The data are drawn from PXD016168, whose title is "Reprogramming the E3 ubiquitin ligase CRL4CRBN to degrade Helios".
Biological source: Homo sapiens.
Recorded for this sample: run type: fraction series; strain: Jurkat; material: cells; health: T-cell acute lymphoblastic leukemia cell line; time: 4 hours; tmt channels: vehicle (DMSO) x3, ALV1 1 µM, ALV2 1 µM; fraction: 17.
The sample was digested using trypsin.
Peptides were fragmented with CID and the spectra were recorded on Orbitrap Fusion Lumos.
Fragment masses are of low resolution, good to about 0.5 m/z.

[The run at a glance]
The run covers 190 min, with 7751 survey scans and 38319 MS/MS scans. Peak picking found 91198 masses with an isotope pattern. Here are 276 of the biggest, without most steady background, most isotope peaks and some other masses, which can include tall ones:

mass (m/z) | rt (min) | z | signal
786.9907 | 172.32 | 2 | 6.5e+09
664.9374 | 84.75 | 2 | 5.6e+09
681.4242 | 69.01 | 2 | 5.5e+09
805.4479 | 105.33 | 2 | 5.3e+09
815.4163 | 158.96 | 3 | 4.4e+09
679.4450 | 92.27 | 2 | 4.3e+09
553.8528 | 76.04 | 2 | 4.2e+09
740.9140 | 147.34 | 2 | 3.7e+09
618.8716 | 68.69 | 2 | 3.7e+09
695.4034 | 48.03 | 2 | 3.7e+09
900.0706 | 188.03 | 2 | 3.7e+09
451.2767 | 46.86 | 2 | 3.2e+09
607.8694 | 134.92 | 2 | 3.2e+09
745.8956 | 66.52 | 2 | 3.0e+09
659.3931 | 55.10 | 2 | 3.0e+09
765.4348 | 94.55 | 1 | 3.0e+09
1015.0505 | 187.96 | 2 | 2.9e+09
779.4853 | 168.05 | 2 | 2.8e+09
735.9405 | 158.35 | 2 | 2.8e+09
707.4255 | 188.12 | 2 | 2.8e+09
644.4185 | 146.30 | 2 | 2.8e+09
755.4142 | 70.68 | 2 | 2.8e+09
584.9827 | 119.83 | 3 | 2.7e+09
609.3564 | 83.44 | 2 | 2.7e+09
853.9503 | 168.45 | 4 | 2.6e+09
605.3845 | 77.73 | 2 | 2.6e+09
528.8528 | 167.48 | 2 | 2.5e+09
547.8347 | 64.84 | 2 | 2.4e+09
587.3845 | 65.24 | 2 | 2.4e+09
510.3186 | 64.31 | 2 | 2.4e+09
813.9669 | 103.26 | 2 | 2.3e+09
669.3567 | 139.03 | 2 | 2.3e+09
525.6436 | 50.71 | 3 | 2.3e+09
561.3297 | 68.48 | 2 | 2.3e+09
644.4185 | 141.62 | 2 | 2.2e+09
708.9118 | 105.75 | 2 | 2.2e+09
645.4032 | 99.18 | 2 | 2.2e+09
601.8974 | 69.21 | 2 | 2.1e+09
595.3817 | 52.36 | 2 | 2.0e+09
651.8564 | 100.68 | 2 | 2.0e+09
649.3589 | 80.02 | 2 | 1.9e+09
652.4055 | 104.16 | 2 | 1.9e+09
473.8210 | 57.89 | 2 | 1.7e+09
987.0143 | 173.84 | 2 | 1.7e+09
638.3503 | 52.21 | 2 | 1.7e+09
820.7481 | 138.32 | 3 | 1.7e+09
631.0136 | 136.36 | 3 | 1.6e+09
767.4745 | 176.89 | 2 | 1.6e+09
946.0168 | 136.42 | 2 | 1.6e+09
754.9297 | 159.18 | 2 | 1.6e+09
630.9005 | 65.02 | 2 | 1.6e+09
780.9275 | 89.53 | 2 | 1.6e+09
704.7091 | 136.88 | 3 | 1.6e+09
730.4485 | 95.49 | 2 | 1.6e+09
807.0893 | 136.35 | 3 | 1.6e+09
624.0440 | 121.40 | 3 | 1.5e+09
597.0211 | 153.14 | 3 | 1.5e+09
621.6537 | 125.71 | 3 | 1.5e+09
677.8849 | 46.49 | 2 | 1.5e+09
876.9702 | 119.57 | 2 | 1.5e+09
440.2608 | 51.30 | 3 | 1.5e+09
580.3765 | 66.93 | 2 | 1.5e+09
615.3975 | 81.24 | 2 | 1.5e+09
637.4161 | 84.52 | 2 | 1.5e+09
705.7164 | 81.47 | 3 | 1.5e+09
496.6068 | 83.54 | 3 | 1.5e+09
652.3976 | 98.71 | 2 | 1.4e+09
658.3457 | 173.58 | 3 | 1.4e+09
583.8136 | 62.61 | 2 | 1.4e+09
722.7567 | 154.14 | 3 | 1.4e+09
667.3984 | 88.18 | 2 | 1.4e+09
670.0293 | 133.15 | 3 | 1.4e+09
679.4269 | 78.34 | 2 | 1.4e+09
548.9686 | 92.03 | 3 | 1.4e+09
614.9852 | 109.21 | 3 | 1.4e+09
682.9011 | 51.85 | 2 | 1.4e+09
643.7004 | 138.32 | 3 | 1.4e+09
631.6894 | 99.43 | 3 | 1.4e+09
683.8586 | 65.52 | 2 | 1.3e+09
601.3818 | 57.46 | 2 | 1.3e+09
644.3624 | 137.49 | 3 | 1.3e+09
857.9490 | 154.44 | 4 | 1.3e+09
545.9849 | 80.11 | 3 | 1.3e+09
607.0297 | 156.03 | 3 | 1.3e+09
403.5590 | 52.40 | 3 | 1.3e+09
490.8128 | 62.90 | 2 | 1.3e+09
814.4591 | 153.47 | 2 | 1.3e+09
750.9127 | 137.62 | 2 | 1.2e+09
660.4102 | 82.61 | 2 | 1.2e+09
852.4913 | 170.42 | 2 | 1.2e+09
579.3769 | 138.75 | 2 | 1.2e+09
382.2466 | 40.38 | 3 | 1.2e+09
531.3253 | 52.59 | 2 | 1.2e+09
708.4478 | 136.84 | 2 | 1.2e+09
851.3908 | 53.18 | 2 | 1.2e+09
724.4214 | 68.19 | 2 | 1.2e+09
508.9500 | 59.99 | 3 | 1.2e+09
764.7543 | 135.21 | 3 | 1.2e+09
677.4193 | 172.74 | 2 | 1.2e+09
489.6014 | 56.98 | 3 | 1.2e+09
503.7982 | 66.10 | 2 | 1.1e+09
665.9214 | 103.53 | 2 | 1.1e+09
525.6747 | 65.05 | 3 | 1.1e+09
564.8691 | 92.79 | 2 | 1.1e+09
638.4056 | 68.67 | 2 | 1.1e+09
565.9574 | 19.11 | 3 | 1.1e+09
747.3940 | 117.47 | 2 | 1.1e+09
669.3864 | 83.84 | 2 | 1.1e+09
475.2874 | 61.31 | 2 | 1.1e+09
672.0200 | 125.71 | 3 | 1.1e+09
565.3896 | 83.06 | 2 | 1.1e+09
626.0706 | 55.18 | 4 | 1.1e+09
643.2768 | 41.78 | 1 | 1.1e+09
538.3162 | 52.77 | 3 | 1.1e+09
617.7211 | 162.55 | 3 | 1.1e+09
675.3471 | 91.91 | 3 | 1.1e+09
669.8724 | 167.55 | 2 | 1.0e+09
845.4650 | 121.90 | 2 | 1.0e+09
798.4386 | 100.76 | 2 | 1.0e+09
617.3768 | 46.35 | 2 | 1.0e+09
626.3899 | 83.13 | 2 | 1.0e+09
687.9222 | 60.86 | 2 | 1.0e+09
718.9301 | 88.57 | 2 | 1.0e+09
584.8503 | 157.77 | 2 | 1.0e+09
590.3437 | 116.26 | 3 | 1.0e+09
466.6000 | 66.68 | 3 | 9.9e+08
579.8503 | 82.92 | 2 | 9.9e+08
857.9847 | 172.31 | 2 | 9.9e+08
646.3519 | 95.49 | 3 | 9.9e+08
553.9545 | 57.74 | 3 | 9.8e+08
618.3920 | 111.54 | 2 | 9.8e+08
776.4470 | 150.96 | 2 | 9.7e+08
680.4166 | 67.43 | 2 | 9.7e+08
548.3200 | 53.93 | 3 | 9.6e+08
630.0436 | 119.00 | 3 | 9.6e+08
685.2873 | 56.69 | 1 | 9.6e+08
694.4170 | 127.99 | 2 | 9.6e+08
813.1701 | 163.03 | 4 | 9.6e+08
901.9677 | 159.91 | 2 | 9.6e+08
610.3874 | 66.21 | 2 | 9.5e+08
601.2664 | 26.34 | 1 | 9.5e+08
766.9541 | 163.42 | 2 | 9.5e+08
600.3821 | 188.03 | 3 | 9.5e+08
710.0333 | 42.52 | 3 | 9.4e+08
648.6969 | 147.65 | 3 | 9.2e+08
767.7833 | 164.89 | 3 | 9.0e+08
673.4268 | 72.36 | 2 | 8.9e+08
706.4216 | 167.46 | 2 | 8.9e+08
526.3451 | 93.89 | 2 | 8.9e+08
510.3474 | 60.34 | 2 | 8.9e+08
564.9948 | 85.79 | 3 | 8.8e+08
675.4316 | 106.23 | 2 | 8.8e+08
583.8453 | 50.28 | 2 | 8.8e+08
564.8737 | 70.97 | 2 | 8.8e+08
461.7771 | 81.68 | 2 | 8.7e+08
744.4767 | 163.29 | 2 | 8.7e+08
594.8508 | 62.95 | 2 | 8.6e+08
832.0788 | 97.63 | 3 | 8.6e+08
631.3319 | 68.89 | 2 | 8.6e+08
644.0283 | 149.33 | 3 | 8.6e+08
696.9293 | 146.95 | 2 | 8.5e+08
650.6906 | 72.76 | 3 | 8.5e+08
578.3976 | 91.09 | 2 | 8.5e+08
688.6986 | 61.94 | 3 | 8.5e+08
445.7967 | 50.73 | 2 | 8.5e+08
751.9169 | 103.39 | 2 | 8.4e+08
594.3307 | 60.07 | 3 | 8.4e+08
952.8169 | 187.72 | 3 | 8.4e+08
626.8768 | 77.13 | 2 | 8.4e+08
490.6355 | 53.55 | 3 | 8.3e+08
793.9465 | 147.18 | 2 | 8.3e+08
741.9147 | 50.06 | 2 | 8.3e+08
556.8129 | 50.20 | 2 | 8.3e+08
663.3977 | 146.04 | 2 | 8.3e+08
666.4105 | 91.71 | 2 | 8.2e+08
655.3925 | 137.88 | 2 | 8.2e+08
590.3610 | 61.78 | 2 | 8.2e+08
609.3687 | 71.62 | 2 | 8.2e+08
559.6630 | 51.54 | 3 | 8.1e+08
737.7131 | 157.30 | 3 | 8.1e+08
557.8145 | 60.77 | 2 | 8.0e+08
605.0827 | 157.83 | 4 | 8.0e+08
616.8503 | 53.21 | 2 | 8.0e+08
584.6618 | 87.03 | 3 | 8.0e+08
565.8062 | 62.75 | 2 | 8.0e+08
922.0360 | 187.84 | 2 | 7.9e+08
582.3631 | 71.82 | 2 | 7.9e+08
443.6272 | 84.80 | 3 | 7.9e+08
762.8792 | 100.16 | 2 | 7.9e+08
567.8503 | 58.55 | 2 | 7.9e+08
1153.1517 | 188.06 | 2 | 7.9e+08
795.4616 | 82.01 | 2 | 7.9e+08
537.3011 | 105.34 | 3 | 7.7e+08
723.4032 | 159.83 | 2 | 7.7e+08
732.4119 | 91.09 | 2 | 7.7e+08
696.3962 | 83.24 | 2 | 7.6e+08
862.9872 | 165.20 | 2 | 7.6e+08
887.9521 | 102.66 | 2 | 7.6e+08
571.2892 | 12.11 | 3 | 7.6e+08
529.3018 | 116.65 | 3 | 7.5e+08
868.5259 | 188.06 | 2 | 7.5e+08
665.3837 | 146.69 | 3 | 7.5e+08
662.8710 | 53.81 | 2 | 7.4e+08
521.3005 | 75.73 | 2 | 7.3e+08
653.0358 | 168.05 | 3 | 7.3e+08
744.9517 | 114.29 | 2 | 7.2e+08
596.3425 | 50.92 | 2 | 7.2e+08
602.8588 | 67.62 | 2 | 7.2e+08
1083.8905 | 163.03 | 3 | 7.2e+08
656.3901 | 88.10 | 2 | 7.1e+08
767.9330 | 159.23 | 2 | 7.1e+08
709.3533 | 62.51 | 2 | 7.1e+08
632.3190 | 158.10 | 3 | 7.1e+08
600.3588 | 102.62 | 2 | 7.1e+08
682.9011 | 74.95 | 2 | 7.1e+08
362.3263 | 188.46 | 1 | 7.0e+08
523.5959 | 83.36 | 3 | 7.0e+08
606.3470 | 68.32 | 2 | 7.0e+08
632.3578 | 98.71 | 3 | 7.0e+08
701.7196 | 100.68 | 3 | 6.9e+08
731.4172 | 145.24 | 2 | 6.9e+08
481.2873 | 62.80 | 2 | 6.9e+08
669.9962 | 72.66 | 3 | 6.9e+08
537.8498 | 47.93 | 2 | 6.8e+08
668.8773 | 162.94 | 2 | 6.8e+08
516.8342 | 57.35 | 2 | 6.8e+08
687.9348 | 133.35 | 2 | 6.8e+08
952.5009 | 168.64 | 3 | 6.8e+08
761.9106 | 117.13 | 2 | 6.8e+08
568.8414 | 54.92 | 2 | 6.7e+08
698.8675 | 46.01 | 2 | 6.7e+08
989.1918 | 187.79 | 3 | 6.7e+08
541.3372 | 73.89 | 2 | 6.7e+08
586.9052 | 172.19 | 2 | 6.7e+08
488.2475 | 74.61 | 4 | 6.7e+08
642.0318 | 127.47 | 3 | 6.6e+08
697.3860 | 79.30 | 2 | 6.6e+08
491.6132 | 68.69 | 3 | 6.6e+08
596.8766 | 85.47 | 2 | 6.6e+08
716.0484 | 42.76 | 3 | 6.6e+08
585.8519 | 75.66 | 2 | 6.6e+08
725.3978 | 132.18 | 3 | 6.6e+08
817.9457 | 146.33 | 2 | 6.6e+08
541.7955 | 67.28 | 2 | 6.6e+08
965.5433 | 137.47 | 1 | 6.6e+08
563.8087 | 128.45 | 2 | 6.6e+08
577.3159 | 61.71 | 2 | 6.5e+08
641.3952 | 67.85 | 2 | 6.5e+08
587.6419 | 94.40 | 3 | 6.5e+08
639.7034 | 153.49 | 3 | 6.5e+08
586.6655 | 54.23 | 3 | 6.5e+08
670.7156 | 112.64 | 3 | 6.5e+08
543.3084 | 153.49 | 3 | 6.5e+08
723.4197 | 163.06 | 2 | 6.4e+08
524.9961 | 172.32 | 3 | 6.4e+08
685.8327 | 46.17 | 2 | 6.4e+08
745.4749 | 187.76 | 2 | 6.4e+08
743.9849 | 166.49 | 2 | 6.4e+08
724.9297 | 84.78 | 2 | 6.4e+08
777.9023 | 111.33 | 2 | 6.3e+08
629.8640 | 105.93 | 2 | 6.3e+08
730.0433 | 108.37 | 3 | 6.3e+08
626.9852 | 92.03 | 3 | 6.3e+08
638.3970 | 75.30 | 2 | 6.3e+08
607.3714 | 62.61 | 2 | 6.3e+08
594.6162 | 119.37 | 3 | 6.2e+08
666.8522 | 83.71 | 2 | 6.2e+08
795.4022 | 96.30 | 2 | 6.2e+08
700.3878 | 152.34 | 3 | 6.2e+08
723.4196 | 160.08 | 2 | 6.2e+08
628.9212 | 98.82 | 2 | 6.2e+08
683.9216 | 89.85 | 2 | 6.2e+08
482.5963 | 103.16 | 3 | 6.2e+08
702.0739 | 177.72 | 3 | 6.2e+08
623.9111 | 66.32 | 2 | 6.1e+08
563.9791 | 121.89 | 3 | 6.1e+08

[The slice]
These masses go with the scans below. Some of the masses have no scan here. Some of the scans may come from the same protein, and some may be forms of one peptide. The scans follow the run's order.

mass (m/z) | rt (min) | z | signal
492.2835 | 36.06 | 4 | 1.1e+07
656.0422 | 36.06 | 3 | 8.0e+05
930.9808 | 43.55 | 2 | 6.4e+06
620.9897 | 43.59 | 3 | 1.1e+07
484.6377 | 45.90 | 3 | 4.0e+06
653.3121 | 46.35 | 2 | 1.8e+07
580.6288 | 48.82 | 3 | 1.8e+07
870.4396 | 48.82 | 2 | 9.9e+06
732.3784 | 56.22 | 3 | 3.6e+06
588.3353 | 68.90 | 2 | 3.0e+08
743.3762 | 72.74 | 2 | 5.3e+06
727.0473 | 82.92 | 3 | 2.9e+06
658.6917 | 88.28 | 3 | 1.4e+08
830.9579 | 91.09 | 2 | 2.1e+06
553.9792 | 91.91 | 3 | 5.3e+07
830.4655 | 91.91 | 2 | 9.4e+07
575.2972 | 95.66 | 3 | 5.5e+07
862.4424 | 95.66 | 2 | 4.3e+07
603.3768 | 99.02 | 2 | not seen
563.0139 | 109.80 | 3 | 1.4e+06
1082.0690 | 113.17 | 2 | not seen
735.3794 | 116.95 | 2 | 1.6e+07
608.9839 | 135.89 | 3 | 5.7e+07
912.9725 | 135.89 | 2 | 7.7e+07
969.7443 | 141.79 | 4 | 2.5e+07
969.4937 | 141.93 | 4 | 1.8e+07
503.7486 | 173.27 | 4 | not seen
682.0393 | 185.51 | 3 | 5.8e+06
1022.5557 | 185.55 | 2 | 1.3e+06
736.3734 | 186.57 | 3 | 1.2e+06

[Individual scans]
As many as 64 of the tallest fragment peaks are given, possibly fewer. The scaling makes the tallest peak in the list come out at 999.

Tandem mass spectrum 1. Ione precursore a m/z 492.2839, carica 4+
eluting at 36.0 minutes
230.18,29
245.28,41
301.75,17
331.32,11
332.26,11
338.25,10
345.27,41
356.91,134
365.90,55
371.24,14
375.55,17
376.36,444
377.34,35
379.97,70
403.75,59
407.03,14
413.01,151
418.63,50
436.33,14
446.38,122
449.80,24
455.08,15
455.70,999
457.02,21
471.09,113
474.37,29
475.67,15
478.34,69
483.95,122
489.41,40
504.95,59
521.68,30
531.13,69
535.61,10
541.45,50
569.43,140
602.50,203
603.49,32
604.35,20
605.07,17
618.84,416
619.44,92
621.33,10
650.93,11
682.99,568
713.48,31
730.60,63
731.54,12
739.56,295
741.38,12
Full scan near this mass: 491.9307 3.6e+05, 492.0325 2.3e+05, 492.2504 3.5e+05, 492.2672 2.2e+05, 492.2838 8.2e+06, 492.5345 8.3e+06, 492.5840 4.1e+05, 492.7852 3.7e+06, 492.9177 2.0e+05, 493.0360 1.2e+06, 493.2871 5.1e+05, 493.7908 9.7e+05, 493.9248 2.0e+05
Explained peaks: 245.28 y2++, 345.27 b1, 376.36 y1, 377.34 y1 M+1, 413.01 b9+++, 455.70 b10+++, 471.09 y6-H2O++, 489.41 y2, 504.95 b7++, 569.43 b8++, 602.50 y3, 603.49 y3 M+1, 618.84 b9++, 682.99 b10++, 713.48 y4-NH3, 730.60 y4, 731.54 y4 M+1, 739.56 b11++
Candidates: {"[TMT6plex]-N[Deamidated]GERPSHEVQIIK[TMT6plex]": "98%"}
From: RNA helicase aquarius (AQR, O60306)

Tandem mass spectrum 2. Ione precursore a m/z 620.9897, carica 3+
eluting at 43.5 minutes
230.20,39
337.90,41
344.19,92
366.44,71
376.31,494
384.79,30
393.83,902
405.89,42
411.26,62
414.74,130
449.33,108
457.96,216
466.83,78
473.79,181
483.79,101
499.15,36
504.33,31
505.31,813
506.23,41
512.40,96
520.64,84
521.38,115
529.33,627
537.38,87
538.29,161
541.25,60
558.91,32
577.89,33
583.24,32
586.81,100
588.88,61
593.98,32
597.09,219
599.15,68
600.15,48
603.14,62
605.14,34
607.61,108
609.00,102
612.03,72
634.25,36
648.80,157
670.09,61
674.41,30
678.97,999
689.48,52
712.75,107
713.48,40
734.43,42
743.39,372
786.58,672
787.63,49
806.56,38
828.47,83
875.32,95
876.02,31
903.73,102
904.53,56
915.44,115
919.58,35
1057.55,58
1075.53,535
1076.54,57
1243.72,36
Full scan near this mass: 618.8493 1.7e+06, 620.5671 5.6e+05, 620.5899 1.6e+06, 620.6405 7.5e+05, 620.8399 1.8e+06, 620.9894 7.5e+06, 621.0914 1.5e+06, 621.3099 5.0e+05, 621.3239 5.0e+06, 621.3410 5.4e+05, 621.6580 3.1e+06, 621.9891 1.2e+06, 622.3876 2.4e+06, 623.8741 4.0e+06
Explained peaks: 344.19 b1, 376.31 y1, 393.83 y5++, 405.89 b6-H2O++, 414.74 b6++, 449.33 b7-H2O++, 473.79 y6++, 505.31 y2, 506.23 y2 M+1, 512.40 b3, 529.33 b8-H2O++, 538.29 b8++, 577.89 b9-H2O++, 586.81 b9++, 678.97 b11++, 689.48 y4, 713.48 b5, 734.43 b12-H2O++, 743.39 b12++, 786.58 y5, 787.63 y5 M+1, 828.47 b6, 915.44 b7, 1057.55 b8-H2O, 1075.53 b8, 1076.54 b8 M+1, 1243.72 b10
Candidates: {"[TMT6plex]-NPASNDSC[Carbamidomethyl]PALEK[TMT6plex]": "99%"}
From: Junctophilin-1 (JPH1, Q9HDC5)

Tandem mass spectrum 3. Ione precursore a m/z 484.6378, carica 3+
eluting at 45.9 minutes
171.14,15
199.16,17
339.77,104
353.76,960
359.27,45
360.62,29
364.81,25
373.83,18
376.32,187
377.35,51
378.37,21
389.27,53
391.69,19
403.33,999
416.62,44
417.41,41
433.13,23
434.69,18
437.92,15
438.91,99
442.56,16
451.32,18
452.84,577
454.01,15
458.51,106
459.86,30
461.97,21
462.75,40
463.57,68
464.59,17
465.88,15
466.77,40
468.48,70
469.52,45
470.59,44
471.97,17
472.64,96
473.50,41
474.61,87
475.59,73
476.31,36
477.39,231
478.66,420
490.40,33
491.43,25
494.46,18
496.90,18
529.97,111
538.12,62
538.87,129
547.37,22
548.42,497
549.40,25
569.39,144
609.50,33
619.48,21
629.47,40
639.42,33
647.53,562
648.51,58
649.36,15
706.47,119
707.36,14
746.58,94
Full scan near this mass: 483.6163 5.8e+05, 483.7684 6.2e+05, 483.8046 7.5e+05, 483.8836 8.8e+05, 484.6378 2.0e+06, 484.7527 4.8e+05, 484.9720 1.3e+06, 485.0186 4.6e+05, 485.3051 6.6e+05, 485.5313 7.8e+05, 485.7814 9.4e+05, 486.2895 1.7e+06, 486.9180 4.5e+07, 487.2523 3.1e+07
Explained peaks: 353.76 b4++, 376.32 y1, 377.35 y1 M+1, 403.33 b5++, 452.84 b6++, 477.39 y2, 478.66 prec-H2O+++, 529.97 b8-H2O++, 547.37 y8++, 548.42 y3, 549.40 y3 M+1, 569.39 b3, 629.47 y4-H2O, 647.53 y4, 648.51 y4 M+1, 706.47 b4, 707.36 b4 M+1, 746.58 y5
Candidates: {"[TMT6plex]-EPLHVVATK[TMT6plex]": "99%"}
From: Protein THEMIS (THEMIS, Q8N1K5)

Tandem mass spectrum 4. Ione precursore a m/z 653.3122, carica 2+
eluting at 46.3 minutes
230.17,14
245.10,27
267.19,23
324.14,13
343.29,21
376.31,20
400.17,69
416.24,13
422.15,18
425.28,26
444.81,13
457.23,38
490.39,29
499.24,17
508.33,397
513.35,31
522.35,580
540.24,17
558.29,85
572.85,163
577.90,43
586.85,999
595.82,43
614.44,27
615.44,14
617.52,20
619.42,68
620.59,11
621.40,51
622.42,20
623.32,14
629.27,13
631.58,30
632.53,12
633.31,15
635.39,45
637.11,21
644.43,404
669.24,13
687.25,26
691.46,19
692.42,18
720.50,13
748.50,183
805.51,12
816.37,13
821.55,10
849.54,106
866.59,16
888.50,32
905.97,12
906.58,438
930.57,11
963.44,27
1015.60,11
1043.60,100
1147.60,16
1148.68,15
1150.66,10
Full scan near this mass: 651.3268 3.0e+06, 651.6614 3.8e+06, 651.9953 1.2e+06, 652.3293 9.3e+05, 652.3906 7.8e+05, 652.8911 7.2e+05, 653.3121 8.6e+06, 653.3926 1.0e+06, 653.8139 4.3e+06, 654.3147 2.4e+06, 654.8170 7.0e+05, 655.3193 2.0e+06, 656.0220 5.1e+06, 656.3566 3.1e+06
Explained peaks: 245.10 y2-H2O, 343.29 b1, 400.17 y3, 457.23 y4, 490.39 b2, 522.35 b7++, 558.29 y5, 586.85 b8++, 619.42 b3, 620.59 b3 M+1, 644.43 prec-H2O++, 687.25 y6, 748.50 b4, 849.54 b5, 888.50 b6-H2O, 906.58 b6, 963.44 y8, 1043.60 b7
Candidates: {"[TMT6plex]-LFEETGHED": "99%"}
From: Prolyl endopeptidase-like (PREPL, Q4J6C6)

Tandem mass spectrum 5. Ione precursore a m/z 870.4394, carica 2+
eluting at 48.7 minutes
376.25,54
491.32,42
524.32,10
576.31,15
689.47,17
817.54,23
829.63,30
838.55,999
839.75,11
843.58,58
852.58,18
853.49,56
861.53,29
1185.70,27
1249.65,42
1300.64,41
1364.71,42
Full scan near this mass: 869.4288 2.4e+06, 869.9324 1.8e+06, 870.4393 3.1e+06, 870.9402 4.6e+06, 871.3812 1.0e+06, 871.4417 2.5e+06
Explained peaks: 376.25 y1, 491.32 y2, 576.31 b3, 689.47 b4, 817.54 b5, 861.53 prec-H2O++, 1249.65 b9, 1364.71 b10
Candidates: {"[TMT6plex]-GC[Carbamidomethyl]EIQGM[Oxidation]LDDK[TMT6plex]": "90%"}
From: RNA helicase aquarius (AQR, O60306)

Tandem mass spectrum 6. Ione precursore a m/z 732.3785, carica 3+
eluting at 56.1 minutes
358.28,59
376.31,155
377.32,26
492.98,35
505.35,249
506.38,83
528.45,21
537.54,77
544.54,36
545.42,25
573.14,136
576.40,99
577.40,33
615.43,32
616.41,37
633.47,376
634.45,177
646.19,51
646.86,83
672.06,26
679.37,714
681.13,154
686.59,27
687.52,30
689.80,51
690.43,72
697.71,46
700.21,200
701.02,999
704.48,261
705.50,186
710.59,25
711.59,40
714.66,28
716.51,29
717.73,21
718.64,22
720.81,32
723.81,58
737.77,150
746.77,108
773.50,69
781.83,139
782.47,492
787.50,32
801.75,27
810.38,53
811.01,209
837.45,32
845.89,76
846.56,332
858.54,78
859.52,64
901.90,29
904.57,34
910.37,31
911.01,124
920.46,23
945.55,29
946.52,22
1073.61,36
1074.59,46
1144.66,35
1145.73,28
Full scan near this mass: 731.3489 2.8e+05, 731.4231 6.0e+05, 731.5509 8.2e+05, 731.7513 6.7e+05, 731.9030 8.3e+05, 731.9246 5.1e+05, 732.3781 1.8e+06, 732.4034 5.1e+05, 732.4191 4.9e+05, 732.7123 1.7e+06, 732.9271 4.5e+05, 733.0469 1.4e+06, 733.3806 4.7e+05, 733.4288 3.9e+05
Explained peaks: 376.31 y1, 377.32 y1 M+1, 505.35 y2, 506.38 y2 M+1, 573.14 b10++, 576.40 y3, 577.40 y3 M+1, 615.43 y4-H2O, 616.41 y4-NH3, 633.47 y4, 634.45 y4 M+1, 681.13 b12-H2O++, 704.48 y5, 716.51 b4, 746.77 b13++, 781.83 b14++, 787.50 b5, 858.54 b6, 904.57 y7, 945.55 b7, 1073.61 b9, 1144.66 b10, 1145.73 b10 M+1
Candidates: {"[TMT6plex]-QPM[Oxidation]NAASGAAM[Oxidation]SLAGAEK[TMT6plex]": "99%"}
From: Amino acid transporter heavy chain SLC3A2 (SLC3A2, P08195)

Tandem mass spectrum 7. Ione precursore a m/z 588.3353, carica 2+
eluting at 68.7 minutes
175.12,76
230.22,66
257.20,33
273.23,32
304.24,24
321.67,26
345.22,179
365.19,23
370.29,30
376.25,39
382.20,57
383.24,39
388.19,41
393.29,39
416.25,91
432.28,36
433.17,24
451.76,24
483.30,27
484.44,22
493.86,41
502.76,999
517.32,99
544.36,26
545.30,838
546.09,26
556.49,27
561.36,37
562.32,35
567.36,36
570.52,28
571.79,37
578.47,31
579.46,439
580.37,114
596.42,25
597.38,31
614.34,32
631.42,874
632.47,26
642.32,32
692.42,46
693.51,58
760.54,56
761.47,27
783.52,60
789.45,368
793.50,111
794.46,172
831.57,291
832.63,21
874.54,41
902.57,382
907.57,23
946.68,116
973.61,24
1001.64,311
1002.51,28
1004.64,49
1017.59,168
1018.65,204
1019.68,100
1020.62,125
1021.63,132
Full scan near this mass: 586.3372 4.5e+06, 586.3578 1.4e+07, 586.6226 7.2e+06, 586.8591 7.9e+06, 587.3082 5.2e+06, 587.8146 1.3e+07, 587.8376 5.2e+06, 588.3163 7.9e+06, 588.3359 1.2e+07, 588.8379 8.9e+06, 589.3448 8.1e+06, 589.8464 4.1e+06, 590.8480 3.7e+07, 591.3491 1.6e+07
Explained peaks: 175.12 y1, 257.20 y2-NH3, 345.22 b1, 370.29 y3-NH3, 388.19 a2, 416.25 b2, 517.32 a3, 545.30 b3, 579.46 prec-H2O++, 631.42 y5, 632.47 y5 M+1, 642.32 b4, 760.54 y6, 789.45 b5, 831.57 y7, 832.63 y7 M+1, 874.54 a6, 902.57 b6, 973.61 a7, 1001.64 b7, 1002.51 b7 M+1
Candidates: {"[TMT6plex]-DAEPFLVR": "99%"}
From: Protein THEMIS (THEMIS, Q8N1K5)

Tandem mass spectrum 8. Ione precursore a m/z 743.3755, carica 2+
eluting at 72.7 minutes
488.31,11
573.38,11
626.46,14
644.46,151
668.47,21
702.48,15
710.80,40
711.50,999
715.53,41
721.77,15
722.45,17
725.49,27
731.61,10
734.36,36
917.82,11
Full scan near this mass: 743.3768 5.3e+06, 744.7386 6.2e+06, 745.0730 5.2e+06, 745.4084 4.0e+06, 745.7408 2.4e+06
Explained peaks: 734.36 prec-H2O++
Candidates: {"[TMT6plex]-EEM[Oxidation]ETLSVFR": "60%"}
From: RNA-binding region-containing protein 3 (RNPC3, Q96LT9), if the peptide is right

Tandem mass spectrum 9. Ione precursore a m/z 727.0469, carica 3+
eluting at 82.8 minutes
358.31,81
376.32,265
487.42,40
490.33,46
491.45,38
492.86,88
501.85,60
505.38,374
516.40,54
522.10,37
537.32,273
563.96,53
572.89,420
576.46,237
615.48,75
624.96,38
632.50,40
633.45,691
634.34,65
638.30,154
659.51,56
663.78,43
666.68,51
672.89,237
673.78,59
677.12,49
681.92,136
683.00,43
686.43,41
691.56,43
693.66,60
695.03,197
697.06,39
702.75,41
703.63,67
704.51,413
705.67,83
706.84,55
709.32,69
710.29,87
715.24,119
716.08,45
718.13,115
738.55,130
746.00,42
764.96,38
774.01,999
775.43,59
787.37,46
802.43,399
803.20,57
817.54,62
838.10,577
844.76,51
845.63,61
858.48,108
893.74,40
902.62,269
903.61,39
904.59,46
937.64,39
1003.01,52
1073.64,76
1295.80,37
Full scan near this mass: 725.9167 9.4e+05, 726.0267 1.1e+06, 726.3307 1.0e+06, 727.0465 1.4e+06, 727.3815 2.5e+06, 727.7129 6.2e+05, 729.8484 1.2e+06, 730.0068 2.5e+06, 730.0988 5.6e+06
Compared with scan 6, the neutral mass is about 15.99 Da lighter. The peaks in common include that scan's b9, b10++, y1, y2, y3, y4, y5 and y7. Shifted by that mass, divided by the ion's charge: scan 6's b13++ to 738.55, b14++ to 774.01.
Explained peaks: 358.31 b1, 376.32 y1, 487.42 y2-H2O, 505.38 y2, 537.32 b9++, 572.89 b10++, 576.46 y3, 615.48 y4-H2O, 633.45 y4, 634.34 y4 M+1, 638.30 b11++, 672.89 b12-H2O++, 681.92 b12++, 686.43 y5-H2O, 697.06 y13++, 704.51 y5, 705.67 y5 M+1, 738.55 b13++, 764.96 b14-H2O++, 774.01 b14++, 787.37 b5, 802.43 b15++, 817.54 y6, 838.10 b16++, 858.48 b6, 902.62 b17++ or y17-H2O++, 904.59 y7, 1073.64 b9
Candidates: {"[TMT6plex]-QPM[Oxidation]NAASGAAMSLAGAEK[TMT6plex]": "99%"}
From: Amino acid transporter heavy chain SLC3A2 (SLC3A2, P08195)

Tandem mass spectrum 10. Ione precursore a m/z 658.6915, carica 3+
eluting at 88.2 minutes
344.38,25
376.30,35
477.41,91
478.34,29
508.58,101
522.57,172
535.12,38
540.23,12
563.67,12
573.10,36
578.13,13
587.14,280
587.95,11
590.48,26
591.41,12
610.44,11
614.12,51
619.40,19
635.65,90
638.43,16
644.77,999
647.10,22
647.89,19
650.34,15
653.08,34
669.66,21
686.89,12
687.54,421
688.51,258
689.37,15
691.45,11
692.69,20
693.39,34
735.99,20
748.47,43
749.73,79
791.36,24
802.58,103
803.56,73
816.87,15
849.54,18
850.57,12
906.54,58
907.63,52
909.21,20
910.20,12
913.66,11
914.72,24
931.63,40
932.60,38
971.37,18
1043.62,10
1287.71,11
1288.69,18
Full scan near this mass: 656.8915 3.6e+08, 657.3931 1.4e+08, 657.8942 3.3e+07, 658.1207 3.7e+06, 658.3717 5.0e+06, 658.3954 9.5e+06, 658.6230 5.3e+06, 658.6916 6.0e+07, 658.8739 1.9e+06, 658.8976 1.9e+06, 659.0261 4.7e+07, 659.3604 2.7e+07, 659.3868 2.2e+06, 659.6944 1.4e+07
Relative to scan 4, this peptide measures about 668.44 Da heavier. The peaks in common include scan 4's b4, b6, b7, b7++ and b8++. Shifted by that mass: that scan's b3 to 1287.71 (b9 here).
Explained peaks: 344.38 y4++, 376.30 y1, 477.41 y2, 478.34 y2 M+1, 522.57 b7++, 535.12 y7++, 587.14 b8++, 590.48 y3, 614.12 y9++, 635.65 b9-H2O++, 644.77 b9++, 687.54 y4, 748.47 b4, 749.73 b11++, 802.58 y5, 906.54 b6, 931.63 y6, 1043.62 b7, 1287.71 b9
Candidates: {"[TMT6plex]-LFEETGHEDPITK[TMT6plex]": "99%"}
From: Prolyl endopeptidase-like (PREPL, Q4J6C6)

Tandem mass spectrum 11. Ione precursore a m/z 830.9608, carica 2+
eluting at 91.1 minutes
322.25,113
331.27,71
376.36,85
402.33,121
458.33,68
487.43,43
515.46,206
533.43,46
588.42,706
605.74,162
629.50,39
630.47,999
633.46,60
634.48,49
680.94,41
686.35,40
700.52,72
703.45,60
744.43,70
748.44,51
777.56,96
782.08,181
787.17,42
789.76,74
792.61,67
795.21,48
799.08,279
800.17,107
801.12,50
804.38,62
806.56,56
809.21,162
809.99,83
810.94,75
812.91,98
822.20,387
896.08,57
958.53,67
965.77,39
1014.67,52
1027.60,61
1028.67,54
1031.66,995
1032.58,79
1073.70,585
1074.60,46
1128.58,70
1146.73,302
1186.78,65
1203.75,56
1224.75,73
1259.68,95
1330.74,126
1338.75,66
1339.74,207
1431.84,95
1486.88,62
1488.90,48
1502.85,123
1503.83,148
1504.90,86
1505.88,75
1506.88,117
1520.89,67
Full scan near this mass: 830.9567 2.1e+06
Explained peaks: 331.27 b1, 402.33 b2, 458.33 y4-NH3, 487.43 a3, 515.46 b3, 588.42 y5, 630.47 b4, 686.35 y6-NH3, 703.45 y6, 744.43 b5, 822.20 prec-H2O++, 958.53 b7, 1014.67 y9-NH3, 1031.66 y9, 1032.58 y9 M+1, 1073.70 b8, 1074.60 b8 M+1, 1128.58 y10-H2O, 1146.73 y10, 1186.78 b9, 1259.68 y11, 1330.74 y12, 1486.88 b12
Candidates: {"[TMT6plex]-TALN[Deamidated]NTLDLSNVR": "98%"}
From: WASH complex subunit 5 (WASHC5, Q12768)

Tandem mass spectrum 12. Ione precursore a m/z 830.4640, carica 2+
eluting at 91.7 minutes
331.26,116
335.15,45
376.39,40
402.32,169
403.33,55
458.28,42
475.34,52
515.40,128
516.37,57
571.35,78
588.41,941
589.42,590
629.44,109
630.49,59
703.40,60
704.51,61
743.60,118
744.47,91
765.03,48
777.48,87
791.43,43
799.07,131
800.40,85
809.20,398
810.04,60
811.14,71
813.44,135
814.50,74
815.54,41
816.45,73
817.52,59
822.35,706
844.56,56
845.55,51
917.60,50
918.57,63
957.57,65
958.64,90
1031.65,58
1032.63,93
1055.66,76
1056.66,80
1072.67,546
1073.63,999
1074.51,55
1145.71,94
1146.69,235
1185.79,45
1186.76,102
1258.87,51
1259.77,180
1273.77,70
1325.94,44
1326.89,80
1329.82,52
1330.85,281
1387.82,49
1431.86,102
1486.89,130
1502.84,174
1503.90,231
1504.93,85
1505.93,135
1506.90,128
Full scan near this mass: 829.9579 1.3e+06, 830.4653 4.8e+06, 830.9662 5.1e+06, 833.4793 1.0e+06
Compared with scan 11, this peptide measures about 0.99 Da lighter. Shared peaks include scan 11's b1, b2, b3, y5, y6 and y9.
Explained peaks: 331.26 b1, 402.32 b2, 403.33 b2 M+1, 458.28 y4-NH3, 475.34 y4, 515.40 b3, 571.35 y5-NH3, 588.41 y5, 629.44 b4, 630.49 b4 M+1, 703.40 y6, 743.60 b5, 822.35 prec-NH3++, 844.56 b6, 917.60 y8, 957.57 b7, 1031.65 y9, 1055.66 b8-NH3, 1072.67 b8, 1145.71 y10, 1185.79 b9, 1258.87 y11, 1329.82 y12
Candidates: {"[TMT6plex]-TALNNTLDLSNVR": "99%"}
From: WASH complex subunit 5 (WASHC5, Q12768)

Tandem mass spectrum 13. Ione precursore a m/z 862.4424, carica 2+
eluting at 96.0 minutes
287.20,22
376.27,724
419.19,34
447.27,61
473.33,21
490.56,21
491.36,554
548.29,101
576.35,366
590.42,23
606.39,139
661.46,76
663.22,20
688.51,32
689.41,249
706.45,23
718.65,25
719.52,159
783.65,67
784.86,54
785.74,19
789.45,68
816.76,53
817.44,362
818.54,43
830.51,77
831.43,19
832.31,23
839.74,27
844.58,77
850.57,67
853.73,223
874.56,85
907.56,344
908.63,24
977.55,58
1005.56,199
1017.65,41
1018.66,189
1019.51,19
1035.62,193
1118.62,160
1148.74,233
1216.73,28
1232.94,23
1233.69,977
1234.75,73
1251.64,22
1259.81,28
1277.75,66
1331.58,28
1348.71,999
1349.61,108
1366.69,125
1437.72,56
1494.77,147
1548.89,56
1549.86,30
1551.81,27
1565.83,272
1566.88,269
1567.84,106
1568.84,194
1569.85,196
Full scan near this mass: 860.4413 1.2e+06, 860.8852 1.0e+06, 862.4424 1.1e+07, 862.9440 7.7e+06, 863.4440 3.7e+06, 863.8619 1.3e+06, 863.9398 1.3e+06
Against scan 5, this peptide measures about 15.99 Da lighter. Recurring here: scan 5's b3, b4, b5, y1 and y2. Moved by the same mass: scan 5's b9 to 1233.69, b10 to 1348.71.
Explained peaks: 287.20 b1, 376.27 y1, 419.19 a2, 447.27 b2, 473.33 y2-H2O, 491.36 y2, 548.29 a3, 576.35 b3, 606.39 y3, 661.46 a4, 689.41 b4, 719.52 y4, 789.45 a5, 817.44 b5, 818.54 b5 M+1, 850.57 y5, 853.73 prec-H2O++, 874.56 b6, 907.56 y6, 908.63 y6 M+1, 977.55 a7, 1005.56 b7, 1017.65 y7-H2O, 1018.66 y7-NH3, 1019.51 y7-NH3 M+1, 1035.62 y7, 1118.62 b8, 1148.74 y8, 1216.73 b9-NH3, 1233.69 b9, 1234.75 b9 M+1, 1259.81 y9-H2O, 1277.75 y9, 1331.58 b10-NH3, 1348.71 b10, 1349.61 b10 M+1, 1437.72 y10
Candidates: {"[TMT6plex]-GC[Carbamidomethyl]EIQGMLDDK[TMT6plex]": "99%"}
From: RNA helicase aquarius (AQR, O60306)

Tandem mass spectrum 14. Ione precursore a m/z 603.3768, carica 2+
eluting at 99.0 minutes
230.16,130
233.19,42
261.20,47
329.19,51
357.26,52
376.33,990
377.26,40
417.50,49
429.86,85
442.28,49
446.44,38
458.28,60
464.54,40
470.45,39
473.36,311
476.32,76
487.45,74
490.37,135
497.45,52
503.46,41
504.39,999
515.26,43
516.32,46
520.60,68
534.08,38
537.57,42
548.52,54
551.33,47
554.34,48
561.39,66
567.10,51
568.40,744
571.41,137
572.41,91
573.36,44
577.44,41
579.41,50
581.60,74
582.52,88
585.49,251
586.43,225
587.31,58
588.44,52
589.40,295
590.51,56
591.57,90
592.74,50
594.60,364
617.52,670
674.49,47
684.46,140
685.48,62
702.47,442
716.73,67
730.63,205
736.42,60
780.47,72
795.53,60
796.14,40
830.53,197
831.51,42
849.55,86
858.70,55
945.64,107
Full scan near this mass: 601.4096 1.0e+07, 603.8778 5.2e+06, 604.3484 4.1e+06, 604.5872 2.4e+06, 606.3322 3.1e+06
Explained peaks: 233.19 a2, 261.20 b2, 376.33 y1, 377.26 y1 M+1, 429.86 y5++, 458.28 b4-H2O, 473.36 y6++, 476.32 b4, 487.45 y2-NH3, 504.39 y2, 561.39 a5, 571.41 b5-H2O, 589.40 b5, 590.51 b5 M+1, 594.60 prec-H2O++, 617.52 y3, 674.49 a6, 684.46 b6-H2O, 702.47 b6, 730.63 y4, 830.53 b7, 831.51 b7 M+1, 858.70 y5, 945.64 y6
Candidates: {"FLSQLIQK[TMT6plex]": "99%"}
From: RNA helicase aquarius (AQR, O60306)

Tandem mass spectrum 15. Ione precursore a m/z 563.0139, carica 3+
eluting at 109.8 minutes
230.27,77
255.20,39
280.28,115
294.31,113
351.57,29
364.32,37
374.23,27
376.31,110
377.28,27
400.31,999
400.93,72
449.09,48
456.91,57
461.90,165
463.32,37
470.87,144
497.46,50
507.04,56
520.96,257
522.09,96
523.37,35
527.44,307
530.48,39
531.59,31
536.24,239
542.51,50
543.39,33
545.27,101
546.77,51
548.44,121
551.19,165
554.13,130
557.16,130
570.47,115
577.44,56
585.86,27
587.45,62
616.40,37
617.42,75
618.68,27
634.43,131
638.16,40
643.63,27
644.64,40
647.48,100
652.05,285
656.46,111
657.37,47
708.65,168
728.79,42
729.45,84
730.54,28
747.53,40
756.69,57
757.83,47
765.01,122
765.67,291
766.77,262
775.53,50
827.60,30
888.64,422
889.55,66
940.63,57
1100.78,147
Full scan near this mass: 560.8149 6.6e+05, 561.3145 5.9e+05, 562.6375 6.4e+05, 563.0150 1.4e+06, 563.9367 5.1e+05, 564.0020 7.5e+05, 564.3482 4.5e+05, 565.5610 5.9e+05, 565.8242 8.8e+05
Explained peaks: 255.20 y2-NH3, 294.31 b1++, 400.31 b3++, 456.91 b4++, 520.96 b5++, 530.48 y4-H2O, 548.44 y4, 551.19 y9++, 557.16 prec-H2O+++, 570.47 b6++, 587.45 b1, 647.48 y5, 652.05 b7++, 656.46 a2, 708.65 b8++, 775.53 y6, 888.64 y7, 889.55 y7 M+1, 1100.78 y9
Candidates: {"[TMT6plex]-K[TMT6plex]PDLQVYLPR": "99%"}
From: UPF0561 protein C2orf68 (C2orf68, Q2NKX9)

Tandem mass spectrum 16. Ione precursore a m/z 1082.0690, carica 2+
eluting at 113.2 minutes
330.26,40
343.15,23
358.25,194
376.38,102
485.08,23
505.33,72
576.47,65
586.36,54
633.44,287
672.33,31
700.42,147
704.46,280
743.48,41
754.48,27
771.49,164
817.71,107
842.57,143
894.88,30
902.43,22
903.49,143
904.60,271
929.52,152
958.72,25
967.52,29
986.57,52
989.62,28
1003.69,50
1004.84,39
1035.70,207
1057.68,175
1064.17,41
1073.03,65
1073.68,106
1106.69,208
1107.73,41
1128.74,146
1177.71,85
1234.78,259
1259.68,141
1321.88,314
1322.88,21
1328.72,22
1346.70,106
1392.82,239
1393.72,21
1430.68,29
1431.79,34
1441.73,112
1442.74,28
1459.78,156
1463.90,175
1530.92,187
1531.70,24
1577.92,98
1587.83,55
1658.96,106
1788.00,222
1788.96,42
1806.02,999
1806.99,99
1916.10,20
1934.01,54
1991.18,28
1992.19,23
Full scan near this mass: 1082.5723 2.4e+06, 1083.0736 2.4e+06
Compared with scan 9, the neutral mass is about 16.00 Da lighter. Shared peaks include scan 9's b1, y1, y2, y3, y4, y5, y6 and y7. Shifted by that mass: that scan's b5 to 771.49, b6 to 842.57, b9 to 1057.68.
Explained peaks: 330.26 a1, 358.25 b1, 376.38 y1, 505.33 y2, 576.47 y3, 586.36 b3, 633.44 y4, 672.33 a4, 700.42 b4, 704.46 y5, 743.48 a5, 754.48 b5-NH3, 771.49 b5, 817.71 y6, 842.57 b6, 903.49 y17++, 904.60 y7, 929.52 b7, 958.72 a8, 986.57 b8, 1035.70 y8, 1057.68 b9, 1106.69 y9, 1107.73 y9 M+1, 1128.74 b10, 1177.71 y10, 1234.78 y11, 1259.68 b11, 1321.88 y12, 1322.88 y12 M+1, 1328.72 b12-H2O, 1346.70 b12, 1392.82 y13, 1393.72 y13 M+1, 1431.79 a13, 1441.73 b13-H2O, 1459.78 b13, 1463.90 y14, 1530.92 b14, 1577.92 y15, 1587.83 b15, 1658.96 b16, 1788.00 b17, 1806.02 y17, 1806.99 y17 M+1
Candidates: {"[TMT6plex]-QPMNAASGAAMSLAGAEK[TMT6plex]": "99%"}
From: Amino acid transporter heavy chain SLC3A2 (SLC3A2, P08195)

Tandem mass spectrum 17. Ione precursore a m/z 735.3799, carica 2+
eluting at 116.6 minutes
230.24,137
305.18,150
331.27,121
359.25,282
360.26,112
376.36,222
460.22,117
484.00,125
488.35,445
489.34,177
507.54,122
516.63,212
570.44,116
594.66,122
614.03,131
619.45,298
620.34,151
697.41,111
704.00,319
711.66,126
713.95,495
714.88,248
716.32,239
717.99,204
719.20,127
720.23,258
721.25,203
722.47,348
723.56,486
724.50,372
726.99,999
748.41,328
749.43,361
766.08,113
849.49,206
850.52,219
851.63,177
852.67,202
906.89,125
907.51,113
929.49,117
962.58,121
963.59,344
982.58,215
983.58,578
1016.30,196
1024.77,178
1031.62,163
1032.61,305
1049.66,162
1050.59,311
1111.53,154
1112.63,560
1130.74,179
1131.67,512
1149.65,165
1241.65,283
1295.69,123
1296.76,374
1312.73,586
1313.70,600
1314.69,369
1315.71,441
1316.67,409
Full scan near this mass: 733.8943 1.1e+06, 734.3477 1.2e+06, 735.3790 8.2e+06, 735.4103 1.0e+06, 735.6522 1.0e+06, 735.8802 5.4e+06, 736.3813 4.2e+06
Explained peaks: 305.18 y2-NH3, 331.27 a1, 359.25 b1, 488.35 b2, 489.34 b2 M+1, 619.45 b3, 620.34 b3 M+1, 722.47 y6, 748.41 b4, 849.49 b5, 962.58 b6, 982.58 y8, 1031.62 b7-H2O, 1049.66 b7, 1111.53 y9, 1295.69 b9
Candidates: {"[TMT6plex]-EEMETLSVFR": "99%"}
From: RNA-binding region-containing protein 3 (RNPC3, Q96LT9)

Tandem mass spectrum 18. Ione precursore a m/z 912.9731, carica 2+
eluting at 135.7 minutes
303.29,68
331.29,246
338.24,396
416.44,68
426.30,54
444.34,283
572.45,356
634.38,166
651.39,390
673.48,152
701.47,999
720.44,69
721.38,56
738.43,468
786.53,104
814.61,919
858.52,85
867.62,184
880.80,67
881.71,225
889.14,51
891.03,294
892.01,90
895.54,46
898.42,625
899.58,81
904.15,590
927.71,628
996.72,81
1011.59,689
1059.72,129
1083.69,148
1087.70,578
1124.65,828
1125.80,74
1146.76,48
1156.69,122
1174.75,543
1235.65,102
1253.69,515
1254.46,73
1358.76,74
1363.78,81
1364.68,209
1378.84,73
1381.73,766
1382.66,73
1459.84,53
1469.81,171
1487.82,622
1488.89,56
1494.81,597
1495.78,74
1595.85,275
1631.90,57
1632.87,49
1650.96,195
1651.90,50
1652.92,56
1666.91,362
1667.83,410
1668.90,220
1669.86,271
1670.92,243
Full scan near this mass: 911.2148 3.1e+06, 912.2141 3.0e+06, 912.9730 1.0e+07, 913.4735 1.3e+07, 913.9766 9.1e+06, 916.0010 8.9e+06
Explained peaks: 303.29 a1, 331.29 b1, 338.24 y2, 416.44 a2, 426.30 b2-H2O, 444.34 b2, 572.45 b3, 634.38 y5-NH3, 651.39 y5, 673.48 a4, 701.47 b4, 720.44 y6-H2O, 738.43 y6, 786.53 a5, 814.61 b5, 898.42 y7, 899.58 y7 M+1, 904.15 prec-H2O++, 927.71 b6, 1011.59 y8, 1059.72 a7, 1087.70 b7, 1124.65 y9, 1125.80 y9 M+1, 1146.76 a8, 1156.69 b8-H2O, 1174.75 b8, 1235.65 y10-H2O, 1253.69 y10, 1358.76 b10, 1363.78 y11-H2O, 1364.68 y11-NH3, 1381.73 y11, 1382.66 y11 M+1, 1459.84 a11, 1469.81 b11-H2O, 1487.82 b11, 1488.89 b11 M+1, 1494.81 y12, 1495.78 y12 M+1, 1650.96 b12, 1651.90 b12 M+1
Candidates: {"[TMT6plex]-TIQELLC[Carbamidomethyl]SPSEYR": "99%"}
From: HAUS augmin-like complex subunit 7 (HAUS7, Q99871)

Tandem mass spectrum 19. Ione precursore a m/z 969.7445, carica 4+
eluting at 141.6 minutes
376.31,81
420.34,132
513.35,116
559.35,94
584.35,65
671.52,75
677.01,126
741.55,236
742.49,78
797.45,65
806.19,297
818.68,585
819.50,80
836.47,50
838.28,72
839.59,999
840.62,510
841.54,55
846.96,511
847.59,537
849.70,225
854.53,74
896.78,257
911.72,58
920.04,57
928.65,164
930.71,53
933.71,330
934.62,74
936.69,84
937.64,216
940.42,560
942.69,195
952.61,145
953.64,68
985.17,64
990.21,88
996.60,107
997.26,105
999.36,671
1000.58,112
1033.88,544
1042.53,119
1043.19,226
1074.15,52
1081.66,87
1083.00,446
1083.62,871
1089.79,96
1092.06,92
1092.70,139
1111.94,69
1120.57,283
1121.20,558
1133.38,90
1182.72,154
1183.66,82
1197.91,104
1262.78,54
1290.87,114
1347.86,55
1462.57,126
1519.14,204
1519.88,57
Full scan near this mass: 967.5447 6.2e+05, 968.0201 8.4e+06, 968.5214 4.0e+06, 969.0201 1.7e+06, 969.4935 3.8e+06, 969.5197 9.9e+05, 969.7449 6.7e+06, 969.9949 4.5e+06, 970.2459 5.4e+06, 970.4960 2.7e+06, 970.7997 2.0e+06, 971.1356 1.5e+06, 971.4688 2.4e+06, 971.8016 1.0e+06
Explained peaks: 376.31 y1, 420.34 y6++, 513.35 y2, 559.35 b3, 584.35 y3, 671.52 y4, 677.01 b10++, 741.55 b11++ or y12++, 806.19 b12++, 818.68 y14++, 839.59 y6, 840.62 y6 M+1, 846.96 y15++, 849.70 b13++, 854.53 b6-NH3, 896.78 y16++, 940.42 y17++, 942.69 b14++, 952.61 y7, 953.64 y7 M+1, 996.60 y18++, 999.36 b15++, 1042.53 b16++, 1074.15 y28+++, 1081.66 y8, 1083.00 b17-H2O++, 1089.79 y19++, 1092.06 b17++, 1120.57 b18++, 1133.38 y20++, 1182.72 y9, 1183.66 y9 M+1, 1197.91 y21++ or b20++, 1290.87 b22++, 1462.57 b25++, 1519.14 b26++
Candidates: {"[TMT6plex]-DTLPQSESHQEESWLSVGPGGEITELPASAHK[TMT6plex] picked at isotope +1": "95%"}
From: Transcription termination factor 1 (TTF1, Q15361)

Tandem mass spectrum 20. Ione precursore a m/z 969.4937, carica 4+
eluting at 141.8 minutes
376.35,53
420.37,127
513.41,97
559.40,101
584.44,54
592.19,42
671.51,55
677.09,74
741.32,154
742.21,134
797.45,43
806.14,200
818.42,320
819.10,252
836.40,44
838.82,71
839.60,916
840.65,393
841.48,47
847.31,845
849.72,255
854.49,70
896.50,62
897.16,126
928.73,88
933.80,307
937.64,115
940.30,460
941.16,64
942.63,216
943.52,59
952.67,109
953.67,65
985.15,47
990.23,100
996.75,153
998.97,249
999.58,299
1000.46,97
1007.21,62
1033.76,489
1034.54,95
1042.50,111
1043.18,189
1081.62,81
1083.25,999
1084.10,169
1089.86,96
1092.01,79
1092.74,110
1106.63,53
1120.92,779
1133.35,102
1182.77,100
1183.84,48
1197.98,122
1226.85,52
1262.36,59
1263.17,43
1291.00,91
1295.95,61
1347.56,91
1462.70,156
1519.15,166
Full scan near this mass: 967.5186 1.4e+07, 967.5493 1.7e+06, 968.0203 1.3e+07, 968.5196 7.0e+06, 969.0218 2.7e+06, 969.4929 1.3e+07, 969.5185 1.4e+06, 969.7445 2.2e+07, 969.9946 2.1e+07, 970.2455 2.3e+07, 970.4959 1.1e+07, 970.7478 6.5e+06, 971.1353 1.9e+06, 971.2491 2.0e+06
Explained peaks: 376.35 y1, 420.37 y6++, 513.41 y2, 559.40 b3, 584.44 y3, 671.51 y4, 677.09 b10++, 741.32 b11++ or y12++, 806.14 b12++, 818.42 y14++, 839.60 y6, 840.65 y6 M+1, 847.31 y15++, 849.72 b13++, 854.49 b6-NH3, 896.50 y16++, 940.30 y17++, 942.63 b14++, 952.67 y7, 953.67 y7 M+1, 996.75 y18++, 998.97 b15++, 1033.76 b16-H2O++, 1042.50 b16++, 1081.62 y8, 1083.25 b17-H2O++, 1089.86 y19++, 1092.01 b17++, 1120.92 b18++, 1133.35 y20++, 1182.77 y9, 1183.84 y9 M+1, 1197.98 y21++ or b20++, 1262.36 y22++, 1291.00 b22++, 1295.95 y10, 1347.56 b23++, 1519.15 b26++
Candidates: {"[TMT6plex]-DTLPQSESHQEESWLSVGPGGEITELPASAHK[TMT6plex]": "99%"}
From: Transcription termination factor 1 (TTF1, Q15361)

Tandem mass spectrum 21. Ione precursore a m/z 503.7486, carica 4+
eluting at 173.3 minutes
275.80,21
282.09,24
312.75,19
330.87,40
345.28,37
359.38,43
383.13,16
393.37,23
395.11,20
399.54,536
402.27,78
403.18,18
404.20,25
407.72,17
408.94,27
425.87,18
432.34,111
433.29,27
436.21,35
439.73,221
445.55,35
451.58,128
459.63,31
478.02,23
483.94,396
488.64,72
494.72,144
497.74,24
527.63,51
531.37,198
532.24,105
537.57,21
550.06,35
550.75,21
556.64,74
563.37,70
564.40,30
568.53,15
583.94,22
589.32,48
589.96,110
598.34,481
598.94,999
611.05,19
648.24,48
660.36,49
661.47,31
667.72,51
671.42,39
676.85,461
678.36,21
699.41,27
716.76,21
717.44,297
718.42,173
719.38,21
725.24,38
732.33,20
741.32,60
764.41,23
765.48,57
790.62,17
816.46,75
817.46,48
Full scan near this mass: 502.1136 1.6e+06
Explained peaks: 345.28 b1, 432.34 b2, 433.29 b2 M+1, 531.37 b3, 660.36 b4, 699.41 b5-H2O, 717.44 b5, 718.42 b5 M+1
Candidates: {"[TMT6plex]-DSVEGDGAMMEEGVK[TMT6plex]": "95%"}
From: Transcription termination factor 1 (TTF1, Q15361)

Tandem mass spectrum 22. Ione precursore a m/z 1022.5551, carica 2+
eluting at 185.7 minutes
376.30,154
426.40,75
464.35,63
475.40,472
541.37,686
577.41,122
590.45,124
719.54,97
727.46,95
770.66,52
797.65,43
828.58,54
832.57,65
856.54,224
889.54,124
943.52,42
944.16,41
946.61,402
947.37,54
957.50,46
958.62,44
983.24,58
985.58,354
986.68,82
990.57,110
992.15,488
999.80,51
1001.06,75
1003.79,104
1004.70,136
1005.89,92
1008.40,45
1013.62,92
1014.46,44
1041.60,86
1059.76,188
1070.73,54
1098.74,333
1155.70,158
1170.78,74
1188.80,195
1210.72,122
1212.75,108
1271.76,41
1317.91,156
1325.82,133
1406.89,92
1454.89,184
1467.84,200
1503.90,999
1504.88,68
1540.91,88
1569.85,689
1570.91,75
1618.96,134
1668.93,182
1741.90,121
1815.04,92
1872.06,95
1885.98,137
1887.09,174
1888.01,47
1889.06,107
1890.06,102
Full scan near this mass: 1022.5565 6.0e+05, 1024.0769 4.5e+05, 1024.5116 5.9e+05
Explained peaks: 376.30 y1, 426.40 b2, 475.40 y2, 541.37 b3, 590.45 y3, 719.54 y4, 727.46 b4, 828.58 a5, 832.57 y5, 856.54 b5, 889.54 y6, 946.61 y7, 957.50 a6, 985.58 b6, 986.68 b6 M+1, 1013.62 prec-H2O++, 1059.76 y8, 1070.73 a7, 1098.74 b7, 1155.70 b8, 1170.78 y9-H2O, 1188.80 y9, 1212.75 b9, 1317.91 y10, 1325.82 b10, 1454.89 b11, 1503.90 y11, 1504.88 y11 M+1, 1569.85 b12, 1570.91 b12 M+1, 1618.96 y12, 1668.93 b13
Candidates: {"[TMT6plex]-PVDWEEIGGLEDVK[TMT6plex]": "99%"}
From: ATPase family gene 2 protein homolog B (AFG2B, Q9BVQ7)

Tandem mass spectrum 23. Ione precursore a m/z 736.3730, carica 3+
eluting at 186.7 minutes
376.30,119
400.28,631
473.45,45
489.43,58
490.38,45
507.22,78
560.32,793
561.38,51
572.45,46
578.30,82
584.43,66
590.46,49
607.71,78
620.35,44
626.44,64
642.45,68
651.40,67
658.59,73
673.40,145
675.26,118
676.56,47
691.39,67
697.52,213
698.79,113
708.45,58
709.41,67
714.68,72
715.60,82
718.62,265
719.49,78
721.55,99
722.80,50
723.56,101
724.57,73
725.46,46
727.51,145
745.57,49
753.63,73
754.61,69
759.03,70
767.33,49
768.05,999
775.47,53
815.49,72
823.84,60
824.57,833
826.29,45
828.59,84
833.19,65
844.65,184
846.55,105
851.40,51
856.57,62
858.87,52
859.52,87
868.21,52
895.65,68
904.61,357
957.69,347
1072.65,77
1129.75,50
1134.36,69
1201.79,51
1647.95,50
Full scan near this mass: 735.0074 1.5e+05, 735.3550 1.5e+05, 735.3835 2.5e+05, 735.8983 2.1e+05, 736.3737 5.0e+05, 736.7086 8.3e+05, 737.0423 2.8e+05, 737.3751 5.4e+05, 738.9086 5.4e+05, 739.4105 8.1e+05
Explained peaks: 400.28 y3, 560.32 y4, 561.38 y4 M+1, 584.43 b4, 673.40 y5, 675.26 b10++, 697.52 b5, 723.56 b11-H2O++, 727.51 y6-NH3, 759.03 b12-H2O++, 768.05 b12++, 815.49 b13-H2O++, 824.57 b13++, 844.65 b6, 859.52 y7, 895.65 b14-H2O++, 904.61 b14++, 957.69 b7, 1072.65 b8, 1201.79 b9, 1647.95 b13
Candidates: {"[TMT6plex]-GPSLLFLDEM[Oxidation]DALC[Carbamidomethyl]PQR": "99%"}
From: ATPase family gene 2 protein homolog B (AFG2B, Q9BVQ7)

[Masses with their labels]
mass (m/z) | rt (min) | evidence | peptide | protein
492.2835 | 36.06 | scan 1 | [TMT6plex]-N[Deamidated]GERPSHEVQIIK[TMT6plex] | AQR
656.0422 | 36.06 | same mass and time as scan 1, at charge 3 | [TMT6plex]-N[Deamidated]GERPSHEVQIIK[TMT6plex] | AQR
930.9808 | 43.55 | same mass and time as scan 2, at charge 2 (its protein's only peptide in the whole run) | [TMT6plex]-NPASNDSC[Carbamidomethyl]PALEK[TMT6plex] | JPH1 (rests on one peptide)
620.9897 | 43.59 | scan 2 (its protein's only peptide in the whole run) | [TMT6plex]-NPASNDSC[Carbamidomethyl]PALEK[TMT6plex] | JPH1 (rests on one peptide)
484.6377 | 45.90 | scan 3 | [TMT6plex]-EPLHVVATK[TMT6plex] | THEMIS
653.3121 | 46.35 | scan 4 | [TMT6plex]-LFEETGHED | PREPL
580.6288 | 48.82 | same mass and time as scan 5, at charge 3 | [TMT6plex]-GC[Carbamidomethyl]EIQGM[Oxidation]LDDK[TMT6plex] | AQR
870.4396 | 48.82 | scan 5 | [TMT6plex]-GC[Carbamidomethyl]EIQGM[Oxidation]LDDK[TMT6plex] | AQR
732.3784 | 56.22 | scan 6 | [TMT6plex]-QPM[Oxidation]NAASGAAM[Oxidation]SLAGAEK[TMT6plex] | SLC3A2
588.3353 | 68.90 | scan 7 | [TMT6plex]-DAEPFLVR | THEMIS
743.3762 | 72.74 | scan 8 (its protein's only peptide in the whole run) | [TMT6plex]-EEM[Oxidation]ETLSVFR (uncertain) | RNPC3, if the peptide is right (rests on one peptide)
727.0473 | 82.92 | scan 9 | [TMT6plex]-QPM[Oxidation]NAASGAAMSLAGAEK[TMT6plex] | SLC3A2
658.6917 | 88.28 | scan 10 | [TMT6plex]-LFEETGHEDPITK[TMT6plex] | PREPL
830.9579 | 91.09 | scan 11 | [TMT6plex]-TALN[Deamidated]NTLDLSNVR | WASHC5
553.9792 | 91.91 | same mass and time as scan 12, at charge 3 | [TMT6plex]-TALNNTLDLSNVR | WASHC5
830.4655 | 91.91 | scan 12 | [TMT6plex]-TALNNTLDLSNVR | WASHC5
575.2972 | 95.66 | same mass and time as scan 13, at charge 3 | [TMT6plex]-GC[Carbamidomethyl]EIQGMLDDK[TMT6plex] | AQR
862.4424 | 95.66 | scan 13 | [TMT6plex]-GC[Carbamidomethyl]EIQGMLDDK[TMT6plex] | AQR
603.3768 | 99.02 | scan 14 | FLSQLIQK[TMT6plex] | AQR
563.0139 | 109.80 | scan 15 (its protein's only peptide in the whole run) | [TMT6plex]-K[TMT6plex]PDLQVYLPR | C2orf68 (rests on one peptide)
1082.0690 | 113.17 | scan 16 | [TMT6plex]-QPMNAASGAAMSLAGAEK[TMT6plex] | SLC3A2
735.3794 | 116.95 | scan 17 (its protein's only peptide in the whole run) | [TMT6plex]-EEMETLSVFR | RNPC3 (rests on one peptide)
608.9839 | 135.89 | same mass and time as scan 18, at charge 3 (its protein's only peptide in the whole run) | [TMT6plex]-TIQELLC[Carbamidomethyl]SPSEYR | HAUS7 (rests on one peptide)
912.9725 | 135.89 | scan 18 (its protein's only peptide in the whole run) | [TMT6plex]-TIQELLC[Carbamidomethyl]SPSEYR | HAUS7 (rests on one peptide)
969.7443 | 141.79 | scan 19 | [TMT6plex]-DTLPQSESHQEESWLSVGPGGEITELPASAHK[TMT6plex] picked at isotope +1 | TTF1
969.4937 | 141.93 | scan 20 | [TMT6plex]-DTLPQSESHQEESWLSVGPGGEITELPASAHK[TMT6plex] | TTF1
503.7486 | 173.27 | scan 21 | [TMT6plex]-DSVEGDGAMMEEGVK[TMT6plex] | TTF1
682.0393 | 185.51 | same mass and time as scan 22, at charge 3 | [TMT6plex]-PVDWEEIGGLEDVK[TMT6plex] | AFG2B
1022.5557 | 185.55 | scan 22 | [TMT6plex]-PVDWEEIGGLEDVK[TMT6plex] | AFG2B
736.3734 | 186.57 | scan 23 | [TMT6plex]-GPSLLFLDEM[Oxidation]DALC[Carbamidomethyl]PQR | AFG2B

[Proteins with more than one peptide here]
- Scans 1, 5, 13 and 14: 3 peptides of RNA helicase aquarius (AQR, O60306). These scans cover residues 221-228, 594-604 and 1344-1356 of its 1485 residues.
- Scans 3 and 7: 2 peptides of Protein THEMIS (THEMIS, Q8N1K5). These scans cover residues 363-371 and 522-529 of its 641 residues.
- Scans 4 and 10: 2 peptides of Prolyl endopeptidase-like (PREPL, Q4J6C6). These scans cover residues 427-439 of its 727 residues.
- Scans 19, 20 and 21: 2 peptides of Transcription termination factor 1 (TTF1, Q15361). These scans cover residues 185-216 and 420-434 of its 905 residues.
- Scans 22 and 23: 2 peptides of ATPase family gene 2 protein homolog B (AFG2B, Q9BVQ7). These scans cover residues 296-312 and 460-473 of its 753 residues.